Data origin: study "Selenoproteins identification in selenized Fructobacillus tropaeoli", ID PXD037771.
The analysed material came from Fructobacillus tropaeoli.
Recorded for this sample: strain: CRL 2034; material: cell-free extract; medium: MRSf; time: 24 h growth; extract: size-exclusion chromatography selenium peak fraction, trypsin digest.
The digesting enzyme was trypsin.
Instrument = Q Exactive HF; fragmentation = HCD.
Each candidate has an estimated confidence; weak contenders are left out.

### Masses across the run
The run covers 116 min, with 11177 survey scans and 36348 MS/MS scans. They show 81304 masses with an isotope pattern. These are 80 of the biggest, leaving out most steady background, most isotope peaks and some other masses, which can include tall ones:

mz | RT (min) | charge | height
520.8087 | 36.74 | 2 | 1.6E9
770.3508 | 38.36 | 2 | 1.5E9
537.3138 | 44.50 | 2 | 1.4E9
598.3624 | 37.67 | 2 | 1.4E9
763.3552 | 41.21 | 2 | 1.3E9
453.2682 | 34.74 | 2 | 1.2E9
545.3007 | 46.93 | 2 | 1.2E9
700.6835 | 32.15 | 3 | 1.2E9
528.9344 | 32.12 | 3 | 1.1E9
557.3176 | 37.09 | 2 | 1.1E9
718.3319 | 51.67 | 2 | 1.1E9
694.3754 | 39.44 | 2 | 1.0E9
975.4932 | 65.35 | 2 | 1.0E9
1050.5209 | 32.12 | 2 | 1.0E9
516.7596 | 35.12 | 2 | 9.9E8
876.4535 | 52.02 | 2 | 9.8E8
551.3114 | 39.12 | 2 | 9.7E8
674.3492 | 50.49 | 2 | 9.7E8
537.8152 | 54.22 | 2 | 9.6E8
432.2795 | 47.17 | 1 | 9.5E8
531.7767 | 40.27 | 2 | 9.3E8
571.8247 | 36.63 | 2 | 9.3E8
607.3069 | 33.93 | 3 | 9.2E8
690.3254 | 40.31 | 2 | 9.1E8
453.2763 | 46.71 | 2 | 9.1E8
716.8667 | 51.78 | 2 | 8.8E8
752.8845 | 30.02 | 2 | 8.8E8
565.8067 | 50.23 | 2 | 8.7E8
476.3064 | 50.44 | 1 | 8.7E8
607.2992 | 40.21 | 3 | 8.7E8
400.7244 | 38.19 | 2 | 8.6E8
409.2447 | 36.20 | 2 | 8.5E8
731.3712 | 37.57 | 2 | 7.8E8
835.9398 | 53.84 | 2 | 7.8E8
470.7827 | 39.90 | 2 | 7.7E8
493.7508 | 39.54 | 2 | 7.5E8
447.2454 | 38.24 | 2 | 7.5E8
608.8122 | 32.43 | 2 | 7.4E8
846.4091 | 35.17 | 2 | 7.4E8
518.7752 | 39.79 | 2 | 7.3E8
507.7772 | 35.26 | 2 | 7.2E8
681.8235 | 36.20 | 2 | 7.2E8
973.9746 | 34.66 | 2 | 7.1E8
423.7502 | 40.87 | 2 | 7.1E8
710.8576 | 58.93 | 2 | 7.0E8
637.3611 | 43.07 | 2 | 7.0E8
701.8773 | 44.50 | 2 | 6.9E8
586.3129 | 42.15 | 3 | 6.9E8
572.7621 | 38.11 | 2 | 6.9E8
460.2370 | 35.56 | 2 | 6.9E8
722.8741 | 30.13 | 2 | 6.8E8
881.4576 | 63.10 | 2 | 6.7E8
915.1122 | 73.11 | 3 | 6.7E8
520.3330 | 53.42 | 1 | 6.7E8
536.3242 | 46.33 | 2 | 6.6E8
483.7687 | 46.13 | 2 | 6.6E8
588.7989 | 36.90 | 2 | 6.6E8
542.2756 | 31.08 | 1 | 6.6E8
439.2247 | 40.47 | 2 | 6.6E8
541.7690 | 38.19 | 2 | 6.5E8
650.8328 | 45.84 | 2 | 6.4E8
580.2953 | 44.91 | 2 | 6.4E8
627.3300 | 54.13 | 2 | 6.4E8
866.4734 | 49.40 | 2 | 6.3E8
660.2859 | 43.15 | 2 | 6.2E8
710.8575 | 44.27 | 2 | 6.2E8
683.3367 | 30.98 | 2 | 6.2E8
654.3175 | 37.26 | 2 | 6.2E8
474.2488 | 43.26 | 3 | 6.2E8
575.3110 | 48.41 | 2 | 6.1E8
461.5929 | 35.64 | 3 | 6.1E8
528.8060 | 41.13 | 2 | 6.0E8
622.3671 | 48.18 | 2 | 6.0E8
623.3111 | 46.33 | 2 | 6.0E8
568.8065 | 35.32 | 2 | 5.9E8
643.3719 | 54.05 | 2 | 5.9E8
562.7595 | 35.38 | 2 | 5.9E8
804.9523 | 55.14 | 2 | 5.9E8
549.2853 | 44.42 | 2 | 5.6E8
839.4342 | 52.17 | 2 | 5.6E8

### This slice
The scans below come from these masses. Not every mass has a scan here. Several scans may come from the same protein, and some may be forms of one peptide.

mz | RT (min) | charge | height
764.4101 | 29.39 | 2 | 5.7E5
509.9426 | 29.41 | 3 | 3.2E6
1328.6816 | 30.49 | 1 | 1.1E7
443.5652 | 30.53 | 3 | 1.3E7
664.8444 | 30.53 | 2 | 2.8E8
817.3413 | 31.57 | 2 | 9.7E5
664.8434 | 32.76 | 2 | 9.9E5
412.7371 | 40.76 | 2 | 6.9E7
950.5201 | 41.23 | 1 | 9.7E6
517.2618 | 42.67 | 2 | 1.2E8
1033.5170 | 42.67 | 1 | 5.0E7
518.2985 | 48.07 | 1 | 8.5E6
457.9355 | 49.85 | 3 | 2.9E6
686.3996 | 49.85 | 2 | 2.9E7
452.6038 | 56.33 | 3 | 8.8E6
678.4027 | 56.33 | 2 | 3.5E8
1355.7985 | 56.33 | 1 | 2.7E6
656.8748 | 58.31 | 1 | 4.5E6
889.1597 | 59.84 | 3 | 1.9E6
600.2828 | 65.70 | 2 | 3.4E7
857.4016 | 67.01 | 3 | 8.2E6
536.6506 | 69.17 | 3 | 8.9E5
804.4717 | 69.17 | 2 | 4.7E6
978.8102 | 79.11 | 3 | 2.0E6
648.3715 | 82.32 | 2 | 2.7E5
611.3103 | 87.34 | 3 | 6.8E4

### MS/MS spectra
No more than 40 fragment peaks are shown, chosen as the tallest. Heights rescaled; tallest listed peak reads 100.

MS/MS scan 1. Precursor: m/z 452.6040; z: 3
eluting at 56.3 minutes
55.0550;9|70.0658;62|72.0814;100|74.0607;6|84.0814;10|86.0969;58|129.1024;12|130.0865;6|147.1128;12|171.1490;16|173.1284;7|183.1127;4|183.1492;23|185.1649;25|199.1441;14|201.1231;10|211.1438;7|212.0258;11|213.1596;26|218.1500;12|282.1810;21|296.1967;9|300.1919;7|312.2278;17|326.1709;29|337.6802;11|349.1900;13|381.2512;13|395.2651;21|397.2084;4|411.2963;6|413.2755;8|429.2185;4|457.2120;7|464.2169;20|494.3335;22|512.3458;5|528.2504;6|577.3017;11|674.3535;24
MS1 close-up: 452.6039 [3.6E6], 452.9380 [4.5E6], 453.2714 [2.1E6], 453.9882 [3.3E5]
Sequence: IVVVTVAPIDMAK (firm, 99%)
Interpreted peaks: 147.11 is y1 +K; 74.06 is y1(2+); 218.15 is y2 +A; 349.19 is y3 +M; 464.22 is y4 +D; 577.30 is y5 +I; 674.35 is y6 +P; 337.68 is y6(2+); 213.16 is b2 +IV; 312.23 is b3 +V; 411.30 is b4 +V; 512.35 is b5 +T; 129.10 is y1-H2O; 130.09 is y1-NH3; 201.12 is y2-NH3; 494.33 is b5-H2O; 185.16 is a2; 171.15 is internal VV-CO; 183.15 is internal PI-CO; 199.14 is internal VV; 211.14 is internal PI; 282.18 is internal API; 300.19 is internal VVT; 326.17 is internal PID; 381.25 is internal VAPI; 397.21 is internal APID; 457.21 is internal PIDM; 528.25 is internal PIDMA; 70.07 is immonium P; 72.08 is immonium V; 84.08 is immonium K-NH3; 86.10 is immonium L/I

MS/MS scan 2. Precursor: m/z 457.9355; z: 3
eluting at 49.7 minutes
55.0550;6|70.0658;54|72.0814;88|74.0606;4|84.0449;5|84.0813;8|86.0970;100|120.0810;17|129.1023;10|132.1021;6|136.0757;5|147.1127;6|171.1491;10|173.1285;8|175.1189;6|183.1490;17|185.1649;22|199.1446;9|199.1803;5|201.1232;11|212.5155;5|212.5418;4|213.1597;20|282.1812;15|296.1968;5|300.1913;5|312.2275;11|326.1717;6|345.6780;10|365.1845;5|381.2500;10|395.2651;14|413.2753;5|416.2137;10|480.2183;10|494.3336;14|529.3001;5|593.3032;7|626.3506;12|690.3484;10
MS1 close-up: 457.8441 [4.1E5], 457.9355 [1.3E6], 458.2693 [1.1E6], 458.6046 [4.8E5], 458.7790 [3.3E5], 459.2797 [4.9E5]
Against scan 1, the neutral mass is about 15.99 Da heavier. Recurring here: that scan's b2, b3, y1 and y1(2+). Shifted by that mass, divided by the ion's charge: scan 1's y3 to 365.18, y5 to 593.30, y6 to 690.35, y6(2+) to 345.68.
Sequence: IVVVTVAPIDM(ox)AK (firm, 98%)
Interpreted peaks: 147.11 is y1 +K; 74.06 is y1(2+); 365.18 is y3 +M(ox)A; 593.30 is y5 +ID; 690.35 is y6 +P; 345.68 is y6(2+); 213.16 is b2 +IV; 312.23 is b3 +V; 129.10 is y1-H2O; 201.12 is y2-NH3; 416.21 is y4-CH4SO; 529.30 is y5-CH4SO; 626.35 is y6-CH4SO; 494.33 is b5-H2O; 185.16 is a2; 171.15 is internal VV-CO; 199.14 is internal VV; 282.18 is internal API; 300.19 is internal VVT; 326.17 is internal PID; 381.25 is internal VAPI; 70.07 is immonium P; 72.08 is immonium V; 84.08 is immonium K-NH3; 86.10 is immonium L/I

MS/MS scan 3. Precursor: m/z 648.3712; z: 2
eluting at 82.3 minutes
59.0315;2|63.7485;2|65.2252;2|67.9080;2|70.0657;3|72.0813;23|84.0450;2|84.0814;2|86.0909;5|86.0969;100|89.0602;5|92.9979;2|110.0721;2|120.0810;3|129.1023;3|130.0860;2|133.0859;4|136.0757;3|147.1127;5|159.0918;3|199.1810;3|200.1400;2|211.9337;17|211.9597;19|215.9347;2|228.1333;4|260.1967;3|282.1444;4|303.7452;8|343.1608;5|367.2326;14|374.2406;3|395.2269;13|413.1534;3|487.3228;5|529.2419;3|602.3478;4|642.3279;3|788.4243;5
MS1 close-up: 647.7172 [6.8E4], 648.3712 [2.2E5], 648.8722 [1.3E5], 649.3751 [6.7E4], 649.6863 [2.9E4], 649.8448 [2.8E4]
Sequence: (pyro)-QGLLLWDLNIK (firm, 99%)
Interpreted peaks: 147.11 is y1 +K; 260.20 is y2 +I; 374.24 is y3 +N; 487.32 is y4 +L; 602.35 is y5 +D; 788.42 is y6 +W; 282.14 is b3 +(pyro)-QGL; 395.23 is b4 +L; 129.10 is y1-H2O; 130.09 is y1-NH3; 84.05 is a1; 367.23 is a4; 200.14 is internal LN-CO; 228.13 is internal LN; 343.16 is internal DLN; 529.24 is internal WDLN; 84.08 is immonium K-NH3; 86.10 is immonium L/I; 159.09 is immonium W

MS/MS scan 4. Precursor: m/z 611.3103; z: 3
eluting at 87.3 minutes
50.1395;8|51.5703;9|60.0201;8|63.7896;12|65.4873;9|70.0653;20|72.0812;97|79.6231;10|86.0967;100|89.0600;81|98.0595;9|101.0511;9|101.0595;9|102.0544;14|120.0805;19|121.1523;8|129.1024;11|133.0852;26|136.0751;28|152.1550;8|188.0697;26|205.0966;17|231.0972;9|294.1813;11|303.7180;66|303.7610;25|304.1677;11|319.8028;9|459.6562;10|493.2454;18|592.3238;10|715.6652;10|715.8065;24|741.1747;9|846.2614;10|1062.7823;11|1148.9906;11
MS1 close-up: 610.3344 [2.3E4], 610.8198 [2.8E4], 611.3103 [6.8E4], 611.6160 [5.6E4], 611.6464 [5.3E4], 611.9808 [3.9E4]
Sequence: no confident match

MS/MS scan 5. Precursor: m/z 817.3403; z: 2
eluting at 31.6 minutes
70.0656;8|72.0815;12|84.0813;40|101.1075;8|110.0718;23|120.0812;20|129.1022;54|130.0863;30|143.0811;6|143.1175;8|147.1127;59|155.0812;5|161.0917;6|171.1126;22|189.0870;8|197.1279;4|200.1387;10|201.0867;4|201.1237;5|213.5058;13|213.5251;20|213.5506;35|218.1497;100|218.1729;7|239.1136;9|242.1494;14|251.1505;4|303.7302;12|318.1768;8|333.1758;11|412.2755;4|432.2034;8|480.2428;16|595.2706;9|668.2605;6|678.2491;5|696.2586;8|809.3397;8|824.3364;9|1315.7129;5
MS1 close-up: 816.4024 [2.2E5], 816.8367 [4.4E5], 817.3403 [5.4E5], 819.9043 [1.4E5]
Sequence: none found

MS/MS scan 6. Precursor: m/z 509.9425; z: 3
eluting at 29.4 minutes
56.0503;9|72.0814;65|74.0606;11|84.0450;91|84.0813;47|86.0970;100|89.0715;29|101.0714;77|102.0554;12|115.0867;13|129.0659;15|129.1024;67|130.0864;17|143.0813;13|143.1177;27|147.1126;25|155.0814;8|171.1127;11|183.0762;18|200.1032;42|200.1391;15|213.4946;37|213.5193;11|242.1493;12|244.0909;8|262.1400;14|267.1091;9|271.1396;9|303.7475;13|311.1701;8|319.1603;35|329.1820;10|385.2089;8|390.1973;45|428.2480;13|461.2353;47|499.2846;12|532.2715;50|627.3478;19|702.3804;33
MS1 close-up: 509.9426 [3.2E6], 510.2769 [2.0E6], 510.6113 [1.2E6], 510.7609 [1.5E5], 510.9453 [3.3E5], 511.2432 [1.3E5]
Sequence: AKEVAQAQGLAAAGDK (firm, 99%)
Interpreted peaks: 147.11 is y1 +K; 74.06 is y1(2+); 262.14 is y2 +D; 319.16 is y3 +G; 390.20 is y4 +A; 461.24 is y5 +A; 532.27 is y6 +A; 702.38 is y8 +GL; 200.14 is b2 +AK; 329.18 is b3 +E; 428.25 is b4 +V; 499.28 is b5 +A; 627.35 is b6 +Q; 129.10 is y1-H2O; 130.09 is y1-NH3; 311.17 is b3-H2O; 115.09 is internal AA-CO; 129.07 is internal AG; 143.08 is internal AA; 143.12 is internal VA-CO; 171.11 is internal VA; 200.10 is internal AQ; 242.15 is internal GLA; 244.09 is internal AGD; 271.14 is internal AQA; 72.08 is immonium V; 84.05 is immonium E-H2O; 84.08 is immonium K-NH3; 86.10 is immonium L/I; 101.07 is immonium Q; 102.06 is immonium E

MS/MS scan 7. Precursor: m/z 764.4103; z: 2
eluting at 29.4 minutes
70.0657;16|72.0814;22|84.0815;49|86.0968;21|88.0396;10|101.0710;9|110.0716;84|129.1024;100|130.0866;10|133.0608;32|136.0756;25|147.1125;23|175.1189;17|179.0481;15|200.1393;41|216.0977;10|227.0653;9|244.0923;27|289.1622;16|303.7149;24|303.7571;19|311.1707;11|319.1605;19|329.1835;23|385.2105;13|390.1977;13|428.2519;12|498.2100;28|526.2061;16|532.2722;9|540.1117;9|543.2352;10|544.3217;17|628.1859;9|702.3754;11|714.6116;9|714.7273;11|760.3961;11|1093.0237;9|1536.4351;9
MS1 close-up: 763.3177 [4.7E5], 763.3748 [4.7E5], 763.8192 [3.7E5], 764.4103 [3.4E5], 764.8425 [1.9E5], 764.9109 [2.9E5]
The same neutral mass as scan 6, at another charge and at about the same time. Shared peaks include that scan's b2, b3, b4, y1, y3, y4, y6 and y8.
Sequence: AKEVAQAQGLAAAGDK (firm, 99%)
Interpreted peaks: 147.11 is y1 +K; 319.16 is y3 +GD; 390.20 is y4 +A; 532.27 is y6 +AA; 702.38 is y8 +GL; 200.14 is b2 +AK; 329.18 is b3 +E; 428.25 is b4 +V; 129.10 is y1-H2O; 130.09 is y1-NH3; 311.17 is b3-H2O; 244.09 is internal AGD; 72.08 is immonium V; 84.08 is immonium K-NH3; 86.10 is immonium L/I; 88.04 is immonium D; 101.07 is immonium Q

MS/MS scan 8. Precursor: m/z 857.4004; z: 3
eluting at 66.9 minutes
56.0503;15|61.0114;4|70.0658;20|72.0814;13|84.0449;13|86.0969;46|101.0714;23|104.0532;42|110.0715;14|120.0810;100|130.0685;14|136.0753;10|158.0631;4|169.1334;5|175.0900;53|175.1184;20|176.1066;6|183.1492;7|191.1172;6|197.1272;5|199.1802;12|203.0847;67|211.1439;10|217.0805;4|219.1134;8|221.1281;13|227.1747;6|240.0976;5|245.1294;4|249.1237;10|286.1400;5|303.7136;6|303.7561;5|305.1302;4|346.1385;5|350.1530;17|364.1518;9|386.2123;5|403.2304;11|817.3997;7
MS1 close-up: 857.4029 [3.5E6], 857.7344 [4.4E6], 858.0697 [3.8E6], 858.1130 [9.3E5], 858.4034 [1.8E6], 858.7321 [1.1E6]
Sequence: MAFTDYFDDIQHVGIPTTDLDR (tentative, 60%) / something else (tentative, 40%)
Interpreted peaks: 175.12 is y1 +R; 403.23 is y3 +LD; 817.40 is y7; 203.08 is b2 +MA; 350.15 is b3 +F; 175.09 is a2; 183.15 is internal IP-CO; 191.12 is internal AF-CO; 211.14 is internal IP; 217.08 is internal TD; 219.11 is internal AF; 221.13 is internal FT-CO; 249.12 is internal FT; 346.14 is internal FTD-H2O; 364.15 is internal FTD; 70.07 is immonium P; 72.08 is immonium V; 84.04 is immonium Q-NH3; 86.10 is immonium L/I; 101.07 is immonium Q; 104.05 is immonium M; 110.07 is immonium H; 120.08 is immonium F; 136.08 is immonium Y

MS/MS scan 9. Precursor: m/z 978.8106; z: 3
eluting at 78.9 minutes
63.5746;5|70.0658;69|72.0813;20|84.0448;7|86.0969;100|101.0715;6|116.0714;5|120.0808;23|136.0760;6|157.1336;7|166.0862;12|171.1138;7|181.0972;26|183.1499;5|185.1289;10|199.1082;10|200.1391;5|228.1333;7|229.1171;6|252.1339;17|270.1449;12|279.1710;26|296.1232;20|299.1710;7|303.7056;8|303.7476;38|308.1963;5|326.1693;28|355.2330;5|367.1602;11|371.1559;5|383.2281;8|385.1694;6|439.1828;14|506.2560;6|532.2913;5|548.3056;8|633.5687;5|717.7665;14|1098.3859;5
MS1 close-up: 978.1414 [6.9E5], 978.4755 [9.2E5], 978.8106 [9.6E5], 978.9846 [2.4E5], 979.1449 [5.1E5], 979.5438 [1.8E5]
Sequence: unassigned

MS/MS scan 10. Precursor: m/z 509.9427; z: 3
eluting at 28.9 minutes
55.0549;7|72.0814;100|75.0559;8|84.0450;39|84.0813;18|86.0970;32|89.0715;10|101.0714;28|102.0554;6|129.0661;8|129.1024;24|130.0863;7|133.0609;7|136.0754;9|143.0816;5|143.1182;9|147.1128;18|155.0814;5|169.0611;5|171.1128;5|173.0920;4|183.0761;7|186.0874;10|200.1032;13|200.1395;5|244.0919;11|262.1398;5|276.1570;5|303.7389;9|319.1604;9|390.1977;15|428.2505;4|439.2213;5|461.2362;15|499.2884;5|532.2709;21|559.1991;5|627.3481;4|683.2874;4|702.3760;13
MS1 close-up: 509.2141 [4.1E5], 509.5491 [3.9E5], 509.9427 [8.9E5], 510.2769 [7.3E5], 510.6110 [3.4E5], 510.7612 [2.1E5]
The same neutral mass as scan 7, in a different charge state. The peaks in common include scan 7's b2, b4, y1, y3, y4, y6 and y8.
Sequence: AKEVAQAQGLAAAGDK (firm, 99%)
Interpreted peaks: 147.11 is y1 +K; 262.14 is y2 +D; 319.16 is y3 +G; 390.20 is y4 +A; 461.24 is y5 +A; 532.27 is y6 +A; 702.38 is y8 +GL; 200.14 is b2 +AK; 428.25 is b4 +EV; 499.29 is b5 +A; 627.35 is b6 +Q; 129.10 is y1-H2O; 130.09 is y1-NH3; 129.07 is internal AG; 143.08 is internal AA; 143.12 is internal VA-CO; 171.11 is internal VA; 186.09 is internal QG; 200.10 is internal AQ; 244.09 is internal AGD; 72.08 is immonium V; 84.05 is immonium E-H2O; 84.08 is immonium K-NH3; 86.10 is immonium L/I; 101.07 is immonium Q; 102.06 is immonium E

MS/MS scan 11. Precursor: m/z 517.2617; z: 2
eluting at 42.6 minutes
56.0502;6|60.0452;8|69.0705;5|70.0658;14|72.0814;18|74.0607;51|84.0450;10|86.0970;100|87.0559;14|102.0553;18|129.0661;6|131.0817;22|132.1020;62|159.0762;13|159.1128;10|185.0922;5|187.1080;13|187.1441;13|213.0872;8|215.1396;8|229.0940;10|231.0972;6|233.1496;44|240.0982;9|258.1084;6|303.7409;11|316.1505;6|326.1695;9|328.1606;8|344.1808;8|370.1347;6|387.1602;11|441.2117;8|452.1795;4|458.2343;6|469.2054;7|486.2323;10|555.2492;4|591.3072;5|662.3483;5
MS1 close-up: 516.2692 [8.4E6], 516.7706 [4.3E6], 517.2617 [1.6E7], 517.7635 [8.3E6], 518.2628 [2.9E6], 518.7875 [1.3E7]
Sequence: SANNVSVETI (firm, 99%)
Interpreted peaks: 132.10 is y1 +I; 233.15 is y2 +T; 159.08 is b2 +SA; 387.16 is b4 +NN; 486.23 is b5 +V; 215.14 is y2-H2O; 344.18 is y3-H2O; 370.13 is b4-NH3; 469.21 is b5-NH3; 555.25 is b6-H2O; 60.05 is a1; 131.08 is a2; 458.23 is a5; 159.11 is internal VS-CO; 187.11 is internal VS; 213.09 is internal ET-H2O; 229.09 is internal NN; 231.10 is internal ET; 316.15 is internal SVE; 328.16 is internal NNV; 72.08 is immonium V; 74.06 is immonium T; 84.05 is immonium E-H2O; 86.10 is immonium L/I; 87.06 is immonium N; 102.06 is immonium E

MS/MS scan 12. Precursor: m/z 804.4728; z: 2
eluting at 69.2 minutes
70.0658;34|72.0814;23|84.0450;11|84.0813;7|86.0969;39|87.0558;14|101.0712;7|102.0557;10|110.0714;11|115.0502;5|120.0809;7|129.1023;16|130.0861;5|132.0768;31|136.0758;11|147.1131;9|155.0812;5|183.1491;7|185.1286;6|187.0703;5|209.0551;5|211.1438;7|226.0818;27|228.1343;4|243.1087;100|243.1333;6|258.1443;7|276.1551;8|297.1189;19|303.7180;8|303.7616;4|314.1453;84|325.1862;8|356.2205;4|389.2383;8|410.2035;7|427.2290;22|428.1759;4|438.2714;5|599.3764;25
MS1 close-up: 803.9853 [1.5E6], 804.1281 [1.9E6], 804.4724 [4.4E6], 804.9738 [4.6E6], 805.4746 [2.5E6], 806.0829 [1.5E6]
Sequence: NQALLEILNPIIEK (firm, 99%)
Interpreted peaks: 147.11 is y1 +K; 276.16 is y2 +E; 389.24 is y3 +I; 599.38 is y5 +PI; 243.11 is b2 +NQ; 314.15 is b3 +A; 427.23 is b4 +L; 129.10 is y1-H2O; 130.09 is y1-NH3; 258.14 is y2-H2O; 226.08 is b2-NH3; 297.12 is b3-NH3; 410.20 is b4-NH3; 87.06 is a1; 183.15 is internal PI-CO; 185.13 is internal AL; 211.14 is internal PI; 228.13 is internal LN; 243.13 is internal LE; 325.19 is internal LNP; 356.22 is internal LLE; 438.27 is internal ILNP; 70.07 is immonium P; 84.05 is immonium E-H2O; 84.08 is immonium K-NH3; 86.10 is immonium L/I; 101.07 is immonium Q; 102.06 is immonium E

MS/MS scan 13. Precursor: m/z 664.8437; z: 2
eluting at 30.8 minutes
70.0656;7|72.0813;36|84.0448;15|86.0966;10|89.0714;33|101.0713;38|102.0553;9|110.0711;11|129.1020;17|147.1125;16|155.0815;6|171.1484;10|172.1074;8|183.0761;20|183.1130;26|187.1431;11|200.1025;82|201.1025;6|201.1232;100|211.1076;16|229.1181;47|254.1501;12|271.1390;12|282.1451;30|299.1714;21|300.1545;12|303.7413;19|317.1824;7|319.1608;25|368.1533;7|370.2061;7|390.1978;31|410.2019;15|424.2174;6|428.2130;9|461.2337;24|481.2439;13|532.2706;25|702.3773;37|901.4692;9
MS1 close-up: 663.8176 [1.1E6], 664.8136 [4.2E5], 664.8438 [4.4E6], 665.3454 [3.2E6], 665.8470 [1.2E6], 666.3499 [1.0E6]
Against scan 6, this peptide measures about 199.13 Da lighter. Shared peaks include scan 6's y1, y3, y4, y5, y6 and y8. Shifted by that mass: scan 6's b4 to 229.12 (b2 here), b5 to 300.15 (b3 here), b6 to 428.21 (b4 here).
Sequence: EVAQAQGLAAAGDK (firm, 99%)
Interpreted peaks: 147.11 is y1 +K; 319.16 is y3 +GD; 390.20 is y4 +A; 461.23 is y5 +A; 532.27 is y6 +A; 702.38 is y8 +GL; 901.47 is y10 +AQ; 229.12 is b2 +EV; 300.15 is b3 +A; 428.21 is b4 +Q; 129.10 is y1-H2O; 211.11 is b2-H2O; 282.15 is b3-H2O; 410.20 is b4-H2O; 481.24 is b5-H2O; 102.06 is a1; 201.12 is a2; 172.11 is internal AQ-CO; 200.10 is internal AQ; 271.14 is internal AQA; 299.17 is internal VAQ; 370.21 is internal VAQA; 72.08 is immonium V; 84.04 is immonium E-H2O; 86.10 is immonium L/I; 101.07 is immonium Q

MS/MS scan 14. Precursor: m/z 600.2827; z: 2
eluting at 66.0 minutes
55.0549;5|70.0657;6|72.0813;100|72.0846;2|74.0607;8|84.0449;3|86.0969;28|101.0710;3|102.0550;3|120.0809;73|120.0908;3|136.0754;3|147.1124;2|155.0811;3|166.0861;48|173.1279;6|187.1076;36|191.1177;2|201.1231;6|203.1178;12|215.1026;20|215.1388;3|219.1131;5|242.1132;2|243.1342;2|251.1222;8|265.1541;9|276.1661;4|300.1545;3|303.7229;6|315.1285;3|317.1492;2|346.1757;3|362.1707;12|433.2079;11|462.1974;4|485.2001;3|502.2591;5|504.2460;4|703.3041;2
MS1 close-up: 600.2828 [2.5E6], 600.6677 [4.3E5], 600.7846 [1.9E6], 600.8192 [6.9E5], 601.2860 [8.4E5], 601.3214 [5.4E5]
Sequence: no confident match

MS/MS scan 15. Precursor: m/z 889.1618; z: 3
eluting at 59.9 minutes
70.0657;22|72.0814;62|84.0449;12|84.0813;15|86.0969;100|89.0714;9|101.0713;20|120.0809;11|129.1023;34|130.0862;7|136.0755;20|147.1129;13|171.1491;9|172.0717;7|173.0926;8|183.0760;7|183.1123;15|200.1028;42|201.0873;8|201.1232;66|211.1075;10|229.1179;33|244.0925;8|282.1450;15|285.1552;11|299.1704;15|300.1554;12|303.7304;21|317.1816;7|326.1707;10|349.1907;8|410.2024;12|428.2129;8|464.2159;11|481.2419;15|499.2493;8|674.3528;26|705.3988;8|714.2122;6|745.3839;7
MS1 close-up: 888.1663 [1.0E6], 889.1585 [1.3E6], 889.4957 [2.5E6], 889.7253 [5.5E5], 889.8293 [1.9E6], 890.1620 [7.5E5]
Against scan 1, this peptide measures about 1309.67 Da heavier. The peaks in common include scan 1's y1, y3, y4 and y6.
Sequence: EVAQAQGLAAAGDKIVVVTVAPIDMAK (good, 90%)
Interpreted peaks: 147.11 is y1 +K; 349.19 is y3 +MA; 464.22 is y4 +D; 674.35 is y6 +PI; 745.38 is y7 +A; 229.12 is b2 +EV; 300.16 is b3 +A; 428.21 is b4 +Q; 499.25 is b5 +A; 129.10 is y1-H2O; 130.09 is y1-NH3; 211.11 is b2-H2O; 282.15 is b3-H2O; 410.20 is b4-H2O; 481.24 is b5-H2O; 201.12 is a2; 200.10 is internal AQ; 244.09 is internal AGD; 299.17 is internal VAQ; 326.17 is internal PID; 70.07 is immonium P; 72.08 is immonium V; 84.04 is immonium E-H2O; 84.08 is immonium K-NH3; 86.10 is immonium L/I; 101.07 is immonium Q

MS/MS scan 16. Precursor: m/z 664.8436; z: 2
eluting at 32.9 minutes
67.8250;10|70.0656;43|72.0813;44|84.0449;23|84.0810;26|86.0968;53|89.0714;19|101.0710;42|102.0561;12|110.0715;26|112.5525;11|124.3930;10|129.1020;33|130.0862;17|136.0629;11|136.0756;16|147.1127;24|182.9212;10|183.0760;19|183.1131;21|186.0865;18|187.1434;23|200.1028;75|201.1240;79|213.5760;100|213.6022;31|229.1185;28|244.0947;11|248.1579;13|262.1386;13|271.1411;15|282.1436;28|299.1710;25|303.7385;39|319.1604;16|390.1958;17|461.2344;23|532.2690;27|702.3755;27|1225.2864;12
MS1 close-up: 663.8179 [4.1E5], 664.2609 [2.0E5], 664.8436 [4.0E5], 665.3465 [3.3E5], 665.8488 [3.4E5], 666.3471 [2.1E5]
The same precursor as scan 13, but 2 min later. Shared peaks include scan 13's b2, y1, y3, y4, y5, y6 and y8.
Sequence: EVAQAQGLAAAGDK (firm, 99%)
Interpreted peaks: 147.11 is y1 +K; 262.14 is y2 +D; 319.16 is y3 +G; 390.20 is y4 +A; 461.23 is y5 +A; 532.27 is y6 +A; 702.38 is y8 +GL; 229.12 is b2 +EV; 129.10 is y1-H2O; 130.09 is y1-NH3; 282.14 is b3-H2O; 102.06 is a1; 201.12 is a2; 200.10 is internal AAG; 271.14 is internal AQA; 299.17 is internal VAQ; 72.08 is immonium V; 84.04 is immonium E-H2O; 84.08 is immonium K-NH3; 86.10 is immonium L/I; 101.07 is immonium Q

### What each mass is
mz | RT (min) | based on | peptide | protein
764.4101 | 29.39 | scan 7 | AKEVAQAQGLAAAGDK | Pyruvate kinase (A0A3F3GXP2)
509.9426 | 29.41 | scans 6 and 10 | AKEVAQAQGLAAAGDK | Pyruvate kinase (A0A3F3GXP2)
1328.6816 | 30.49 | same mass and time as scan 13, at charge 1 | EVAQAQGLAAAGDK | Pyruvate kinase (A0A3F3GXP2)
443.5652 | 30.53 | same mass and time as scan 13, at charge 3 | EVAQAQGLAAAGDK | Pyruvate kinase (A0A3F3GXP2)
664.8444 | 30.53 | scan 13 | EVAQAQGLAAAGDK | Pyruvate kinase (A0A3F3GXP2)
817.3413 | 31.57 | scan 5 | not assigned | -
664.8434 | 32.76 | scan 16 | EVAQAQGLAAAGDK | Pyruvate kinase (A0A3F3GXP2)
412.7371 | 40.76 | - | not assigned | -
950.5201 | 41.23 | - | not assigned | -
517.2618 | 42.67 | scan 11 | SANNVSVETI | Pyruvate kinase (A0A3F3GXP2)
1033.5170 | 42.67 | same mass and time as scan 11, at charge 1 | SANNVSVETI | Pyruvate kinase (A0A3F3GXP2)
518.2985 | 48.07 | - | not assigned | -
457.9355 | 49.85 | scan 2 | IVVVTVAPIDM(ox)AK | Pyruvate kinase (A0A3F3GXP2)
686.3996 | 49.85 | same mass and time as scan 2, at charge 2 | IVVVTVAPIDM(ox)AK | Pyruvate kinase (A0A3F3GXP2)
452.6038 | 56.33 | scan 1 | IVVVTVAPIDMAK | Pyruvate kinase (A0A3F3GXP2)
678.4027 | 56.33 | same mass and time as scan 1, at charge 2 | IVVVTVAPIDMAK | Pyruvate kinase (A0A3F3GXP2)
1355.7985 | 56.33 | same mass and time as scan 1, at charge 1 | IVVVTVAPIDMAK | Pyruvate kinase (A0A3F3GXP2)
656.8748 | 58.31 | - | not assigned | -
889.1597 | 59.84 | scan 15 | EVAQAQGLAAAGDKIVVVTVAPIDMAK | Pyruvate kinase (A0A3F3GXP2)
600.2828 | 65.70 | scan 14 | not assigned | -
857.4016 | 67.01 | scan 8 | MAFTDYFDDIQHVGIPTTDLDR (uncertain) | Lactoylglutathione lyase-like protein (A0A3F3GZ87), if the peptide is right
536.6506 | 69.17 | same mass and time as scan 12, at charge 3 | NQALLEILNPIIEK | rimP
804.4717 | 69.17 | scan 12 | NQALLEILNPIIEK | rimP
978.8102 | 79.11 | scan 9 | not assigned | -
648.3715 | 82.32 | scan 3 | (pyro)-QGLLLWDLNIK | rimP
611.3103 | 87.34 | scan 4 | not assigned | -

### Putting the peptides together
- Scans 1, 2, 6, 7, 10, 11, 13, 15 and 16: 5 peptides of Pyruvate kinase (FTRO_0020520, A0A3F3GXP2). These scans cover residues 434-472 of its 472 residues.
- Scans 3 and 12: 2 peptides of Ribosome maturation factor RimP (rimP, A0ABN9YJ08). These scans cover residues 6-30 of its 158 residues.